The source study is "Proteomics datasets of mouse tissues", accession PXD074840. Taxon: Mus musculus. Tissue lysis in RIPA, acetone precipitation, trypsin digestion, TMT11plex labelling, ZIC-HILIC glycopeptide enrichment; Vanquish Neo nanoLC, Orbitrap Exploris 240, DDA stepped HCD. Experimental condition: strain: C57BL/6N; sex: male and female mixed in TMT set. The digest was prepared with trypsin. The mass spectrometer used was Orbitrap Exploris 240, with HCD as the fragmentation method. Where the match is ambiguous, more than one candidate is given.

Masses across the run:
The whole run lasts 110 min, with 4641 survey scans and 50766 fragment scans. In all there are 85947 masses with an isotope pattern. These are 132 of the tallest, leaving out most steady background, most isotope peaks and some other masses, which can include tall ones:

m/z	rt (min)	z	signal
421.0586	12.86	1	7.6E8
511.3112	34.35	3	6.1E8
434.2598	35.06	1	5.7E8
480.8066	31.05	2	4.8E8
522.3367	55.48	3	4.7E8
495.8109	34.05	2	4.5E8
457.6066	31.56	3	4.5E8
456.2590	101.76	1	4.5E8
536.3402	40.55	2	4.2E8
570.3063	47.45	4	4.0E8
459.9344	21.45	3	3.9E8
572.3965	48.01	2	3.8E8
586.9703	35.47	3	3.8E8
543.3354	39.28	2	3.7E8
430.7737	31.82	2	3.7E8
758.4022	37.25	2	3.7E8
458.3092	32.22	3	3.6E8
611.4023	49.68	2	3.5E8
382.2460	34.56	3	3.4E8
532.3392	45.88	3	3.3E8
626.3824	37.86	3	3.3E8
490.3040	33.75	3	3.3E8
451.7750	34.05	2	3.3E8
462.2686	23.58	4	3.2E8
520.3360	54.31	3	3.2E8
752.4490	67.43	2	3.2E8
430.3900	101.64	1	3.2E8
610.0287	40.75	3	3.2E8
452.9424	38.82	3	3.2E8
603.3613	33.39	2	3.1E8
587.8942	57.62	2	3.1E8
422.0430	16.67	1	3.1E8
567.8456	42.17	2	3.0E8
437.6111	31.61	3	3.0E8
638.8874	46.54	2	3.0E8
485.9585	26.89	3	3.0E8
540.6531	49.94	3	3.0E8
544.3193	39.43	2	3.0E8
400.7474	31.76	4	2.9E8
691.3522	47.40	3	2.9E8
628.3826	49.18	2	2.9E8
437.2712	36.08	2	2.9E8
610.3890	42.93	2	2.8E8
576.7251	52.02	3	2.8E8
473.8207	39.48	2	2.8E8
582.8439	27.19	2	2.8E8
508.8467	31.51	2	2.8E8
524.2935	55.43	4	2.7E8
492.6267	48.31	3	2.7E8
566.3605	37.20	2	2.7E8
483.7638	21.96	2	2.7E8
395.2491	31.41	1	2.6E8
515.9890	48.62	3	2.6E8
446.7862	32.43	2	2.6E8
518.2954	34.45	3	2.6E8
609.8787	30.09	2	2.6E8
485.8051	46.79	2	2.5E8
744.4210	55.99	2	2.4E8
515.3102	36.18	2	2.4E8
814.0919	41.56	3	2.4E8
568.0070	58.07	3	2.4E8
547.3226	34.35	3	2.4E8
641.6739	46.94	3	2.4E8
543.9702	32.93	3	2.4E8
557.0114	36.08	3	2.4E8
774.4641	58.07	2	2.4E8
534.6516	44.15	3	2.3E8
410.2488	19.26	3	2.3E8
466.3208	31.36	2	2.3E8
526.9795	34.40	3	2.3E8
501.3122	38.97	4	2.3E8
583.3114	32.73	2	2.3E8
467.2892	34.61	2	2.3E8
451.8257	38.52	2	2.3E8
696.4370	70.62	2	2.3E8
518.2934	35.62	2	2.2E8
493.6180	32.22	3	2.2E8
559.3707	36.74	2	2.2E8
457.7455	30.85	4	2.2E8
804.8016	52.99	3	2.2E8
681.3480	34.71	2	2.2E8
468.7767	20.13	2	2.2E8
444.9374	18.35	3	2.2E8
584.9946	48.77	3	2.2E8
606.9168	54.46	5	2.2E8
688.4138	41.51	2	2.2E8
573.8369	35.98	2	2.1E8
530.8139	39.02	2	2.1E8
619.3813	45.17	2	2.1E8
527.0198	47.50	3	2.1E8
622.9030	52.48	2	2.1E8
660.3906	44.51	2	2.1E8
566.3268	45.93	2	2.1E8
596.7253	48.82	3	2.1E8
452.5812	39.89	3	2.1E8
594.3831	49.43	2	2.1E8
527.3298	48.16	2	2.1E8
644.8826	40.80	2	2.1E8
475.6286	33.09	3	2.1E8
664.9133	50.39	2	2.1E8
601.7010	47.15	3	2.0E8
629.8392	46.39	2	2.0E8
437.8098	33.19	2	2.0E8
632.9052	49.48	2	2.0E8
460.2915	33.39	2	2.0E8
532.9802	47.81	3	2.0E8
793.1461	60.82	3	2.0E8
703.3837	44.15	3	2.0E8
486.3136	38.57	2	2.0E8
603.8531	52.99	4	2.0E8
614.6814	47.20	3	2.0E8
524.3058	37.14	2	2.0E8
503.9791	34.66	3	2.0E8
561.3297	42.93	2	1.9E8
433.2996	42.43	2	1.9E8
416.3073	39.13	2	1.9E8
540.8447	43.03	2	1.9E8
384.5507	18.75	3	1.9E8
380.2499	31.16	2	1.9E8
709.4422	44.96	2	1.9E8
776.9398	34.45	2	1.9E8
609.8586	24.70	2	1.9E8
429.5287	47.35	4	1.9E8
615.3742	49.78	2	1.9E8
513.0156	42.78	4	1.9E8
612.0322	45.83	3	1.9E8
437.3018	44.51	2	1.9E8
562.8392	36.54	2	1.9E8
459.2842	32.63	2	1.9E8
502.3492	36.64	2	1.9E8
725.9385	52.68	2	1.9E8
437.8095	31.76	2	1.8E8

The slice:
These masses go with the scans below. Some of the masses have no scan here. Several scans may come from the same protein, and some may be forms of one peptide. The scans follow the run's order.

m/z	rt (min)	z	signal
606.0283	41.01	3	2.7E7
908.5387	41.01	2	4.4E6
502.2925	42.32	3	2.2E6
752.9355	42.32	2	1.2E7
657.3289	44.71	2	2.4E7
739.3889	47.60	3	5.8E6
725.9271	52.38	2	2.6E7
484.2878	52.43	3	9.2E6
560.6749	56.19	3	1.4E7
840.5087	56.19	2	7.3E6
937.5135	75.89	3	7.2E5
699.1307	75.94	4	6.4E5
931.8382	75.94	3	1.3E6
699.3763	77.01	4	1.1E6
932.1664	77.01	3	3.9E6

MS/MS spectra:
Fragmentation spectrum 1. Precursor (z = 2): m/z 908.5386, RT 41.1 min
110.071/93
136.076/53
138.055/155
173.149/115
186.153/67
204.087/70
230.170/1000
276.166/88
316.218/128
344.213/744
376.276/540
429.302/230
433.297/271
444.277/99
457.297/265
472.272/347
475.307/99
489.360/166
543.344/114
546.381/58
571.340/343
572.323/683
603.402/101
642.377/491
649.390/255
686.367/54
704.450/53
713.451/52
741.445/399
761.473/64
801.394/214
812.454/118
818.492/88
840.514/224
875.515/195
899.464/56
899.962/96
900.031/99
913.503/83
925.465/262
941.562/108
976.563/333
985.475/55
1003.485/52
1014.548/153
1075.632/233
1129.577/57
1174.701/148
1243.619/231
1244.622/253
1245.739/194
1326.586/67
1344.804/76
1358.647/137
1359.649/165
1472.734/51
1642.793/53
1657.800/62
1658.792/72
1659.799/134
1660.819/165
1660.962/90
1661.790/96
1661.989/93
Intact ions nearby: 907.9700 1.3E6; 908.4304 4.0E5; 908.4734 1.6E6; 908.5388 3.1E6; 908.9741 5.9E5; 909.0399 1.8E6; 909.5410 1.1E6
Putative peptide: (+229.16)-NQVAVVTGGGTGIGK(+229.16)
Match confidence: 0.99
Peak labels:
* 376.276 = y1
* 433.297 = y2
* 546.381 = y3
* 603.402 = y4
* 704.450 = y5
* 761.473 = y6
* 818.492 = y7
* 875.515 = y8
* 976.563 = y9
* 1075.632 = y10
* 1174.701 = y11
* 1245.739 = y12
* 1344.804 = y13
* 344.213 = b1
* 472.272 = b2
* 571.340 = b3
* 642.377 = b4
* 741.445 = b5
* 840.514 = b6
* 941.562 = b7
* 316.218 = a1
* 444.277 = a2
* 543.344 = a3
* 713.451 = a5
* 900.031 = precursor-NH3++
* 230.170 = intact tag

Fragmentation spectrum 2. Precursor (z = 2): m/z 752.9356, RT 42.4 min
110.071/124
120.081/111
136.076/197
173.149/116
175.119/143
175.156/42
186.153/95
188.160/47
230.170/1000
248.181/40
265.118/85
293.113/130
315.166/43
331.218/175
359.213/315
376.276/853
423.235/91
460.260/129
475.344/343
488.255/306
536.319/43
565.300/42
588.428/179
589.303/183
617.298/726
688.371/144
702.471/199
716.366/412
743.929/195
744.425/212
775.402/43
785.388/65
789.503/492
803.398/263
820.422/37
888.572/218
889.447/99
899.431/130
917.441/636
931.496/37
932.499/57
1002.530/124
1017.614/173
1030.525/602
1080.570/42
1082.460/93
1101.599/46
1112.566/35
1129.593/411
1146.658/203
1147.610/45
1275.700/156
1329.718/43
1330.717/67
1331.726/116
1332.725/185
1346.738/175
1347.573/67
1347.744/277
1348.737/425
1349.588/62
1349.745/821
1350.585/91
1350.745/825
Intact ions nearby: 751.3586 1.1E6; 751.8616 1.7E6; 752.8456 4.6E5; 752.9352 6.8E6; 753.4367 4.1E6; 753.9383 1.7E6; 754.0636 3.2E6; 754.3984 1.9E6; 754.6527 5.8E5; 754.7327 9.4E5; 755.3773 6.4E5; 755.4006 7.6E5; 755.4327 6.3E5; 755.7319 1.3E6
Putative peptide: (+229.16)-EEEVSNLVK(+229.16)
Match confidence: 0.99
Peak labels:
* 376.276 = y1
* 475.344 = y2
* 588.428 = y3
* 702.471 = y4
* 789.503 = y5
* 888.572 = y6
* 1017.614 = y7
* 1146.658 = y8
* 359.213 = b1
* 488.255 = b2
* 617.298 = b3
* 716.366 = b4
* 803.398 = b5
* 917.441 = b6
* 1030.525 = b7
* 1129.593 = b8
* 785.388 = b5-H2O
* 899.431 = b6-H2O
* 1112.566 = b8-NH3
* 331.218 = a1
* 460.260 = a2
* 589.303 = a3
* 688.371 = a4
* 775.402 = a5
* 889.447 = a6
* 1002.530 = a7
* 1101.599 = a8
* 743.929 = precursor-H2O++
* 744.425 = precursor-NH3++
* 315.166 = SNL internal
* 230.170 = intact tag

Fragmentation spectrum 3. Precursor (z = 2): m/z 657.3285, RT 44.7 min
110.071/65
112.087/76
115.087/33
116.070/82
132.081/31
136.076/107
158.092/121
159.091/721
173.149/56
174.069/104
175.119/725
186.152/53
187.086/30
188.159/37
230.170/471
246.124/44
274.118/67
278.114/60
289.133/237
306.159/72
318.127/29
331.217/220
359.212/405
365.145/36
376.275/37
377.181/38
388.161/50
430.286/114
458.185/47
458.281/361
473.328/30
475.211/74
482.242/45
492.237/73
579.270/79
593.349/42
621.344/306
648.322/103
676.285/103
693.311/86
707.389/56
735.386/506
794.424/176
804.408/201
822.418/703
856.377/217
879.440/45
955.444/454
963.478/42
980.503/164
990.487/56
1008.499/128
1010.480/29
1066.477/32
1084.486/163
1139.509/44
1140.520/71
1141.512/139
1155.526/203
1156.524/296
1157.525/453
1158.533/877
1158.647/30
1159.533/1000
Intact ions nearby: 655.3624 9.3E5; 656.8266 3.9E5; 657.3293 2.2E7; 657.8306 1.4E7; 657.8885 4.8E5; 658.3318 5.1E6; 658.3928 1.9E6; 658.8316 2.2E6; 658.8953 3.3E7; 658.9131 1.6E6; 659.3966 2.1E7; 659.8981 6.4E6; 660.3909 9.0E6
Putative peptide: (+229.16)-EVYNSWMR
Match confidence: 0.99
Peak labels:
* 175.119 = y1
* 306.159 = y2
* 492.237 = y3
* 579.270 = y4
* 693.311 = y5
* 856.377 = y6
* 955.444 = y7
* 359.212 = b1
* 458.281 = b2
* 621.344 = b3
* 735.386 = b4
* 822.418 = b5
* 1008.499 = b6
* 158.092 = y1-NH3
* 289.133 = y2-NH3
* 475.211 = y3-NH3
* 676.285 = y5-NH3
* 804.408 = b5-H2O
* 990.487 = b6-H2O
* 331.217 = a1
* 430.286 = a2
* 593.349 = a3
* 707.389 = a4
* 794.424 = a5
* 980.503 = a6
* 648.322 = precursor-H2O++
* 246.124 = SW-CO internal
* 274.118 = SW internal
* 278.114 = YN internal
* 318.127 = WM internal
* 365.145 = YNS internal
* 377.181 = VYN internal
* 388.161 = NSW internal
* 112.087 = imm R-NH3
* 136.076 = imm Y
* 159.091 = imm W
* 230.170 = intact tag

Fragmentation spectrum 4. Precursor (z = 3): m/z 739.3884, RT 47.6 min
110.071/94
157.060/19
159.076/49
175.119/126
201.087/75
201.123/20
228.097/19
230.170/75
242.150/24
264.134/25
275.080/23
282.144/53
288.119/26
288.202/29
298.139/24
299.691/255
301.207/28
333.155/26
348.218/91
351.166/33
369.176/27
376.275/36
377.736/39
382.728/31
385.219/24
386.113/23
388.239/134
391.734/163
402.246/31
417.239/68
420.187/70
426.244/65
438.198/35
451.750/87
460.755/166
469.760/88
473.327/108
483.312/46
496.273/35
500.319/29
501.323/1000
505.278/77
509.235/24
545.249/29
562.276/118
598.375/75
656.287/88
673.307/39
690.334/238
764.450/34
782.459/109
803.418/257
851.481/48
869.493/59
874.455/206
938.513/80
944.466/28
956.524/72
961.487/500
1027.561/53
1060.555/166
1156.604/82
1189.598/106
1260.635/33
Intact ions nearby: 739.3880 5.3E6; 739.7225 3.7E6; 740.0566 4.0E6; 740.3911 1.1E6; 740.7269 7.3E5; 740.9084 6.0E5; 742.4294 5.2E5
Putative peptide: (+229.16)-ASLPPSSSAEVSAIQC(+57.02)NIR
Match confidence: 0.99
Peak labels:
* 175.119 = y1
* 288.202 = y2
* 402.246 = y3
* 562.276 = y4
* 690.334 = y5
* 803.418 = y6
* 874.455 = y7
* 961.487 = y8
* 1060.555 = y9
* 1189.598 = y10
* 1260.635 = y11
* 301.207 = b1
* 388.239 = b2
* 501.323 = b3
* 598.375 = b4
* 782.459 = b6
* 869.493 = b7
* 956.524 = b8
* 1027.561 = b9
* 1156.604 = b10
* 385.219 = y3-NH3
* 545.249 = y4-NH3
* 673.307 = y5-NH3
* 944.466 = y8-NH3
* 483.312 = b3-H2O
* 764.450 = b6-H2O
* 851.481 = b7-H2O
* 938.513 = b8-H2O
* 473.327 = a3
* 159.076 = SA internal
* 201.087 = AE internal
* 201.123 = SL internal
* 242.150 = IQ internal
* 264.134 = PPS-H2O internal
* 275.080 = C(+57.02)N internal
* 282.144 = PPS internal
* 288.119 = SAE internal
* 369.176 = PPSS internal
* 230.170 = intact tag

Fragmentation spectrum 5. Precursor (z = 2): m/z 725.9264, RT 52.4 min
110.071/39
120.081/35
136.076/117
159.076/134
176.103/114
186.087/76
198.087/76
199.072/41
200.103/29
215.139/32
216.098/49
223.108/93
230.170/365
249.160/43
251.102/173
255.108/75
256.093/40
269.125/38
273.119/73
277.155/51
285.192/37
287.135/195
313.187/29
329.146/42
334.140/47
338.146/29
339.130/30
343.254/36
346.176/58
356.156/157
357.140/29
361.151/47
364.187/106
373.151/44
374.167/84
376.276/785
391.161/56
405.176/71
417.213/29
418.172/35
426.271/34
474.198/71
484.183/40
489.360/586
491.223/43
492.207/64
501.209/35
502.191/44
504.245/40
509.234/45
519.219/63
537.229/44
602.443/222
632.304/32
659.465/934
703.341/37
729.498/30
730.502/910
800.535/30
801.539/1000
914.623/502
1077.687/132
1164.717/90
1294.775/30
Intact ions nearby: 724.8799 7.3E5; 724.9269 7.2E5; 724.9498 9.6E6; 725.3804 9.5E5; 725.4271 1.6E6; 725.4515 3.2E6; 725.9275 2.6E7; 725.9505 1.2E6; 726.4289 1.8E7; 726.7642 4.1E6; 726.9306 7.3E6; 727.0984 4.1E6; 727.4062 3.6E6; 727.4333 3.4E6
Putative peptide: TGQSYLAAGLLK(+229.16)
Match confidence: 0.99
Peak labels:
* 376.276 = y1
* 489.360 = y2
* 602.443 = y3
* 659.465 = y4
* 730.502 = y5
* 801.539 = y6
* 914.623 = y7
* 1077.687 = y8
* 1164.717 = y9
* 159.076 = b2
* 287.135 = b3
* 374.167 = b4
* 537.229 = b5
* 269.125 = b3-H2O
* 356.156 = b4-H2O
* 357.140 = b4-NH3
* 519.219 = b5-H2O
* 632.304 = b6-H2O
* 703.341 = b7-H2O
* 509.234 = a5
* 186.087 = GQ internal
* 198.087 = QS-H2O internal
* 200.103 = AAG internal
* 216.098 = QS internal
* 223.108 = SY-CO internal
* 249.160 = YL-CO internal
* 251.102 = SY internal
* 255.108 = GQS-H2O internal
* 273.119 = GQS internal
* 277.155 = YL internal
* 313.187 = LAAG internal
* 346.176 = SYL-H2O internal
* 364.187 = SYL internal
* 136.076 = imm Y
* 230.170 = intact tag

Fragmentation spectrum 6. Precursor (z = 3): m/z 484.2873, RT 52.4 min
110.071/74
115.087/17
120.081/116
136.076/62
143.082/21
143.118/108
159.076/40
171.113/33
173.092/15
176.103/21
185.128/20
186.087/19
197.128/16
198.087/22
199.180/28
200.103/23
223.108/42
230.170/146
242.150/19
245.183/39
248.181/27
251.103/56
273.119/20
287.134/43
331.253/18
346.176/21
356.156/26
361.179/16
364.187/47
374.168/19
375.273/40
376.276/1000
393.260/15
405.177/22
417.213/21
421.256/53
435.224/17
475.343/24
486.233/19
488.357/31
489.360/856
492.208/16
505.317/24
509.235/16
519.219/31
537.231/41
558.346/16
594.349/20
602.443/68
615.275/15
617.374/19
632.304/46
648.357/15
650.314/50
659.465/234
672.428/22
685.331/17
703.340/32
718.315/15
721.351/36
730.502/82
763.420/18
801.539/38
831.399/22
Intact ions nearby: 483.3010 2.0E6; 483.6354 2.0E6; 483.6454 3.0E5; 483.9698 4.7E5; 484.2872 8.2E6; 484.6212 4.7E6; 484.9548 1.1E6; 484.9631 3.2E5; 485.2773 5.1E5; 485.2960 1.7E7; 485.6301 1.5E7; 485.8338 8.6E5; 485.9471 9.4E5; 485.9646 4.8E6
The same neutral mass as scan 5, in a different charge state and at about the same time. The peaks in common include that scan's b4, b5, y1, y2, y3, y4, y5 and y6.
Putative peptide: TGQSYLAAGLLK(+229.16)
Match confidence: 0.99
Peak labels:
* 376.276 = y1
* 489.360 = y2
* 245.183 = y2++
* 602.443 = y3
* 659.465 = y4
* 730.502 = y5
* 801.539 = y6
* 159.076 = b2
* 287.134 = b3
* 374.168 = b4
* 537.231 = b5
* 650.314 = b6
* 721.351 = b7
* 356.156 = b4-H2O
* 519.219 = b5-H2O
* 632.304 = b6-H2O
* 703.340 = b7-H2O
* 831.399 = b9-H2O
* 509.235 = a5
* 115.087 = AA-CO internal
* 143.082 = AA internal
* 143.118 = GL-CO internal
* 171.113 = GL internal
* 185.128 = LA internal
* 186.087 = GQ internal
* 200.103 = AAG internal
* 223.108 = SY-CO internal
* 242.150 = AGL internal
* 251.103 = SY internal
* 273.119 = GQS internal
* 346.176 = SYL-H2O internal
* 364.187 = SYL internal
* 435.224 = SYLA internal
* 136.076 = imm Y
* 230.170 = intact tag

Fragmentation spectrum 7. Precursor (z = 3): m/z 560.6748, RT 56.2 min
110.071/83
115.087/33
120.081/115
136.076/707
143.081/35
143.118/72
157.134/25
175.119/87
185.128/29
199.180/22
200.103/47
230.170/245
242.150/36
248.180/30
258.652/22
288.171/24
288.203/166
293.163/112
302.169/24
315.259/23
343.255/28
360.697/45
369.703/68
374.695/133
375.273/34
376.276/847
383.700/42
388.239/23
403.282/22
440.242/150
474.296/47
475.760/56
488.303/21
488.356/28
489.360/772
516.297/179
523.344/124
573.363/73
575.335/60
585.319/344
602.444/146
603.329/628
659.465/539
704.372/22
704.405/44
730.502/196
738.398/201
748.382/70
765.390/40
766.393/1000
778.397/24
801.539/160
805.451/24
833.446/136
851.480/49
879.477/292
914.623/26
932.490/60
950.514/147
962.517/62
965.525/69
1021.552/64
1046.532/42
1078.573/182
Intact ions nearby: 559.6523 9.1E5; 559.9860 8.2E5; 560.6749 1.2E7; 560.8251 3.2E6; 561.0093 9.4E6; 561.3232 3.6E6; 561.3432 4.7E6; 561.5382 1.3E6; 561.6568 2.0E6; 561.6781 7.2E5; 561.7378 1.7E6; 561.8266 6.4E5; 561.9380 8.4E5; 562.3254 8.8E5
Compared with scan 6, this peptide measures about 229.16 Da heavier. The peaks in common include that scan's y1, y2, y3, y4, y5 and y6. Shifted by that mass: that scan's b2 to 388.239, b3 to 516.297, b4 to 603.329, b5 to 766.393, b6 to 879.477.
Putative peptide: (+229.16)-TGQSYLAAGLLK(+229.16)
Match confidence: 0.99
Peak labels:
* 376.276 = y1
* 489.360 = y2
* 602.444 = y3
* 659.465 = y4
* 730.502 = y5
* 801.539 = y6
* 914.623 = y7
* 388.239 = b2
* 516.297 = b3
* 603.329 = b4
* 766.393 = b5
* 879.477 = b6
* 950.514 = b7
* 1021.552 = b8
* 1078.573 = b9
* 585.319 = b4-H2O
* 748.382 = b5-H2O
* 488.303 = a3
* 575.335 = a4
* 738.398 = a5
* 851.480 = a6
* 115.087 = AA-CO internal
* 143.081 = AA internal
* 157.134 = LA-CO internal
* 185.128 = LA internal
* 200.103 = AAG internal
* 242.150 = AGL internal
* 136.076 = imm Y
* 230.170 = intact tag

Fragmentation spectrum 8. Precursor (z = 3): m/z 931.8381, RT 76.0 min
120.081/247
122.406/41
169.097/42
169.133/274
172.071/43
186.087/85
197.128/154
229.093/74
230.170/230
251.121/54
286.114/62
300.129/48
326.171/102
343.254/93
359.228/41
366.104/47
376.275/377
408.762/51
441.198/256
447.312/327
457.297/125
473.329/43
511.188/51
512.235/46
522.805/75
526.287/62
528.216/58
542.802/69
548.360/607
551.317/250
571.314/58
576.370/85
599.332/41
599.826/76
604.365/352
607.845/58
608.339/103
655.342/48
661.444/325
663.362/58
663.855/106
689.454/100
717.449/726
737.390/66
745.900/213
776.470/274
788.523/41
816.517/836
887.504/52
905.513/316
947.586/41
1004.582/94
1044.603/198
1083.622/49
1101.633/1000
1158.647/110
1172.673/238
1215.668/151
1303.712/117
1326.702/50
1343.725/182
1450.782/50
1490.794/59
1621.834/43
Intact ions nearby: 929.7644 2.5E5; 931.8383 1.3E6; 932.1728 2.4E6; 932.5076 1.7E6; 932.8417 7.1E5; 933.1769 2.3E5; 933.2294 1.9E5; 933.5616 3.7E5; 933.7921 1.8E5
Putative peptide: (+229.16)-INFLVNNGGGQFMAPVEDITAK(+229.16)
Match confidence: 0.99
Peak labels:
* 376.275 = y1
* 447.312 = y2
* 548.360 = y3
* 661.444 = y4
* 776.470 = y5
* 905.513 = y6
* 1004.582 = y7
* 551.317 = y8++
* 1172.673 = y9
* 1303.712 = y10
* 1450.782 = y11
* 343.254 = b1
* 457.297 = b2
* 604.365 = b3
* 717.449 = b4
* 816.517 = b5
* 1044.603 = b7
* 1101.633 = b8
* 1158.647 = b9
* 1215.668 = b10
* 1343.725 = b11
* 1490.794 = b12
* 1621.834 = b13
* 887.504 = y6-H2O
* 542.802 = y8-NH3++
* 1083.622 = b8-H2O
* 1326.702 = b11-NH3
* 576.370 = a3
* 689.454 = a4
* 788.523 = a5
* 169.097 = AP internal
* 169.133 = PV-CO internal
* 172.071 = NG internal
* 186.087 = GQ internal
* 197.128 = PV internal
* 229.093 = NN internal
* 286.114 = NNG internal
* 300.129 = GGGQ internal
* 326.171 = PVE internal
* 441.198 = PVED internal
* 120.081 = imm F
* 230.170 = intact tag

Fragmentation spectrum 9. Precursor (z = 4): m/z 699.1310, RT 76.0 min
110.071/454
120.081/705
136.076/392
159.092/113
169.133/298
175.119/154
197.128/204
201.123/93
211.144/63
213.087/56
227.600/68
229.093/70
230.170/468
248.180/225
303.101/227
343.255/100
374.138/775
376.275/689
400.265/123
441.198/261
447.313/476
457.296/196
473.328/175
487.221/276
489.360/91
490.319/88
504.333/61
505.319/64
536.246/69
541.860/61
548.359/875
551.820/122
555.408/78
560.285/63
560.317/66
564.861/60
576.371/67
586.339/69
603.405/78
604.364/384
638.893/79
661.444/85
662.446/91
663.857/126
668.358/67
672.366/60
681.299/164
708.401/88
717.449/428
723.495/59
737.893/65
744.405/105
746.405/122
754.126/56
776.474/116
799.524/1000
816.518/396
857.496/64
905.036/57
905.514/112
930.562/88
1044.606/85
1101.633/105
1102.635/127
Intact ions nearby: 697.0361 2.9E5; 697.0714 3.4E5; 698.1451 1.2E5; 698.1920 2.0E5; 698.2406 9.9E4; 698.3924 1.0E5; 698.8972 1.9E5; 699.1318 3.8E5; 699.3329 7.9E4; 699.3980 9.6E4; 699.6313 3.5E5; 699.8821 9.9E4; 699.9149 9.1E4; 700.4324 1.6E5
Same neutral mass as scan 8, at another charge and at about the same time. Shared peaks include scan 8's b7, b8, y1, y2, y3, y4, y5 and y6.
Putative peptide: (+229.16)-INFLVNNGGGQFMAPVEDITAK(+229.16)
Match confidence: 0.99
Peak labels:
* 376.275 = y1
* 447.313 = y2
* 548.359 = y3
* 661.444 = y4
* 776.474 = y5
* 905.514 = y6
* 343.255 = b1
* 457.296 = b2
* 604.364 = b3
* 717.449 = b4
* 816.518 = b5
* 930.562 = b6
* 1044.606 = b7
* 1101.633 = b8
* 576.371 = a3
* 229.093 = NGG internal
* 441.198 = PVED internal
* 120.081 = imm F
* 230.170 = intact tag
* 1102.635 = b8 13C

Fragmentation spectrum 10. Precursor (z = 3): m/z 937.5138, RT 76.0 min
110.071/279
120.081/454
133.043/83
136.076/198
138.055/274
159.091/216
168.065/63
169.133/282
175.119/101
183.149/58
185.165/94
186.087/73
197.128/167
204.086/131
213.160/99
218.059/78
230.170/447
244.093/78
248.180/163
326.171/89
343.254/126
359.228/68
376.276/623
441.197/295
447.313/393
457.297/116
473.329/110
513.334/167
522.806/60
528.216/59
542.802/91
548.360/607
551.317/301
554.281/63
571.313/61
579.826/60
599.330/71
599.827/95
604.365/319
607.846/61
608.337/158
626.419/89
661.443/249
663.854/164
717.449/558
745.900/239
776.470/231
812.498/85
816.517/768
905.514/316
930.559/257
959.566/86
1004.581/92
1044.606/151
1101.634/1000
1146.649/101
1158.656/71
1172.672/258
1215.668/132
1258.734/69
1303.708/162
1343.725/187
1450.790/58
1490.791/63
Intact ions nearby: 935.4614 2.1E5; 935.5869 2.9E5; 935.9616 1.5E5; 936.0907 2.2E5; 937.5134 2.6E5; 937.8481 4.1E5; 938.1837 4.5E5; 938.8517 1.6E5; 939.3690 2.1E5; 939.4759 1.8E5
Putative peptide: (+229.16)-INFLVNNGGGQFM(+15.99)APVEDITAK(+229.16) with an M+1 precursor
Match confidence: 0.90
Peak labels:
* 376.276 = y1
* 447.313 = y2
* 548.360 = y3
* 661.443 = y4
* 776.470 = y5
* 905.514 = y6
* 1004.581 = y7
* 551.317 = y8++
* 1172.672 = y9
* 343.254 = b1
* 457.297 = b2
* 604.365 = b3
* 717.449 = b4
* 816.517 = b5
* 930.559 = b6
* 1044.606 = b7
* 1101.634 = b8
* 1158.656 = b9
* 1215.668 = b10
* 1343.725 = b11
* 1490.791 = b12
* 542.802 = y8-NH3++
* 169.133 = PV-CO internal
* 185.165 = LV-CO internal
* 186.087 = GQ internal
* 197.128 = PV internal
* 213.160 = LV internal
* 326.171 = PVE internal
* 441.197 = PVED internal
* 554.281 = PVEDI internal
* 120.081 = imm F
* 230.170 = intact tag

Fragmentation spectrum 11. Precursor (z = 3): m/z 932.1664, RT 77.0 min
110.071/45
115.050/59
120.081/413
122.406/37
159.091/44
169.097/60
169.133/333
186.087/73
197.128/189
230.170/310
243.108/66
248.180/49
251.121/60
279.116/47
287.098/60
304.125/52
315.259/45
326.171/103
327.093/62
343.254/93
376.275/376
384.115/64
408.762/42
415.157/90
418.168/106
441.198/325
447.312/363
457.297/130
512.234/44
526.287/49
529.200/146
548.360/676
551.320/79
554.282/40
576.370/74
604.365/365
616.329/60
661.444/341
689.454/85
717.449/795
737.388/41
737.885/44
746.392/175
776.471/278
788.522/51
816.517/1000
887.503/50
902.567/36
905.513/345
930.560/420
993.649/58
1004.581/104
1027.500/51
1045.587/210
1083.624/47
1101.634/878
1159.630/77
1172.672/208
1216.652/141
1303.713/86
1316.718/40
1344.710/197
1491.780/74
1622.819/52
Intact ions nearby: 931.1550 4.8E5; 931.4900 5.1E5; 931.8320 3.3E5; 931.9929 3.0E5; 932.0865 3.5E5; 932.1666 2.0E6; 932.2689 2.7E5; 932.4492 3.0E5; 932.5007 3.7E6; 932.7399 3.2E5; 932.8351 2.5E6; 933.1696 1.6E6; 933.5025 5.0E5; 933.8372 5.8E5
Relative to scan 9, the neutral mass is about 0.98 Da heavier. Shared peaks include scan 9's b5, b6, y1, y2, y3, y4, y5 and y6. Shifted by that mass: that scan's b7 to 1045.587.
Putative peptide: (+229.16)-INFLVNN(+0.98)GGGQFMAPVEDITAK(+229.16)
Match confidence: 0.99
Peak labels:
* 376.275 = y1
* 447.312 = y2
* 548.360 = y3
* 661.444 = y4
* 776.471 = y5
* 905.513 = y6
* 1004.581 = y7
* 1101.634 = y8
* 551.320 = y8++
* 1172.672 = y9
* 1303.713 = y10
* 343.254 = b1
* 457.297 = b2
* 604.365 = b3
* 717.449 = b4
* 816.517 = b5
* 930.560 = b6
* 1045.587 = b7
* 1159.630 = b9
* 1216.652 = b10
* 1344.710 = b11
* 1491.780 = b12
* 1622.819 = b13
* 887.503 = y6-H2O
* 1083.624 = y8-H2O
* 315.259 = a1
* 576.370 = a3
* 689.454 = a4
* 788.522 = a5
* 902.567 = a6
* 1316.718 = a11
* 115.050 = GG internal
* 169.097 = AP internal
* 169.133 = PV-CO internal
* 186.087 = GQ internal
* 197.128 = PV internal
* 243.108 = GGQ internal
* 251.121 = FM-CO internal
* 279.116 = FM internal
* 287.098 = NN(+0.98)G internal
* 326.171 = PVE internal
* 441.198 = PVED internal
* 554.282 = PVEDI internal
* 120.081 = imm F
* 230.170 = intact tag

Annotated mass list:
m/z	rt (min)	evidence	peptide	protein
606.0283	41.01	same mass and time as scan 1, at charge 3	(+229.16)-NQVAVVTGGGTGIGK(+229.16)	Pecr
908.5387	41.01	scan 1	(+229.16)-NQVAVVTGGGTGIGK(+229.16)	Pecr
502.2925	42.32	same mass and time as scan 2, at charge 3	(+229.16)-EEEVSNLVK(+229.16)	Pecr
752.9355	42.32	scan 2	(+229.16)-EEEVSNLVK(+229.16)	Pecr
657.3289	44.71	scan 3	(+229.16)-EVYNSWMR	Pecr
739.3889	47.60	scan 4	(+229.16)-ASLPPSSSAEVSAIQC(+57.02)NIR	Pecr
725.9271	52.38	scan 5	TGQSYLAAGLLK(+229.16)	Pecr
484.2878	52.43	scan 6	TGQSYLAAGLLK(+229.16)	Pecr
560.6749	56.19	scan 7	(+229.16)-TGQSYLAAGLLK(+229.16)	Pecr
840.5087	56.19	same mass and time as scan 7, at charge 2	(+229.16)-TGQSYLAAGLLK(+229.16)	Pecr
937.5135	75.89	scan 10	(+229.16)-INFLVNNGGGQFM(+15.99)APVEDITAK(+229.16) with an M+1 precursor	Pecr
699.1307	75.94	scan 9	(+229.16)-INFLVNNGGGQFMAPVEDITAK(+229.16)	Pecr
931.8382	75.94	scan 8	(+229.16)-INFLVNNGGGQFMAPVEDITAK(+229.16)	Pecr
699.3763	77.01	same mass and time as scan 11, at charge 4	(+229.16)-INFLVNN(+0.98)GGGQFMAPVEDITAK(+229.16)	Pecr
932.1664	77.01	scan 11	(+229.16)-INFLVNN(+0.98)GGGQFMAPVEDITAK(+229.16)	Pecr

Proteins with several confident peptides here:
- Scans 1, 2, 3, 4, 5, 6, 7, 8, 9, 10 and 11: 6 peptides of Peroxisomal trans-2-enoyl-CoA reductase (Pecr, Q99MZ7). These scans cover residues 6-32, 64-82, 84-92, 101-122 and 141-148 of its 303 residues.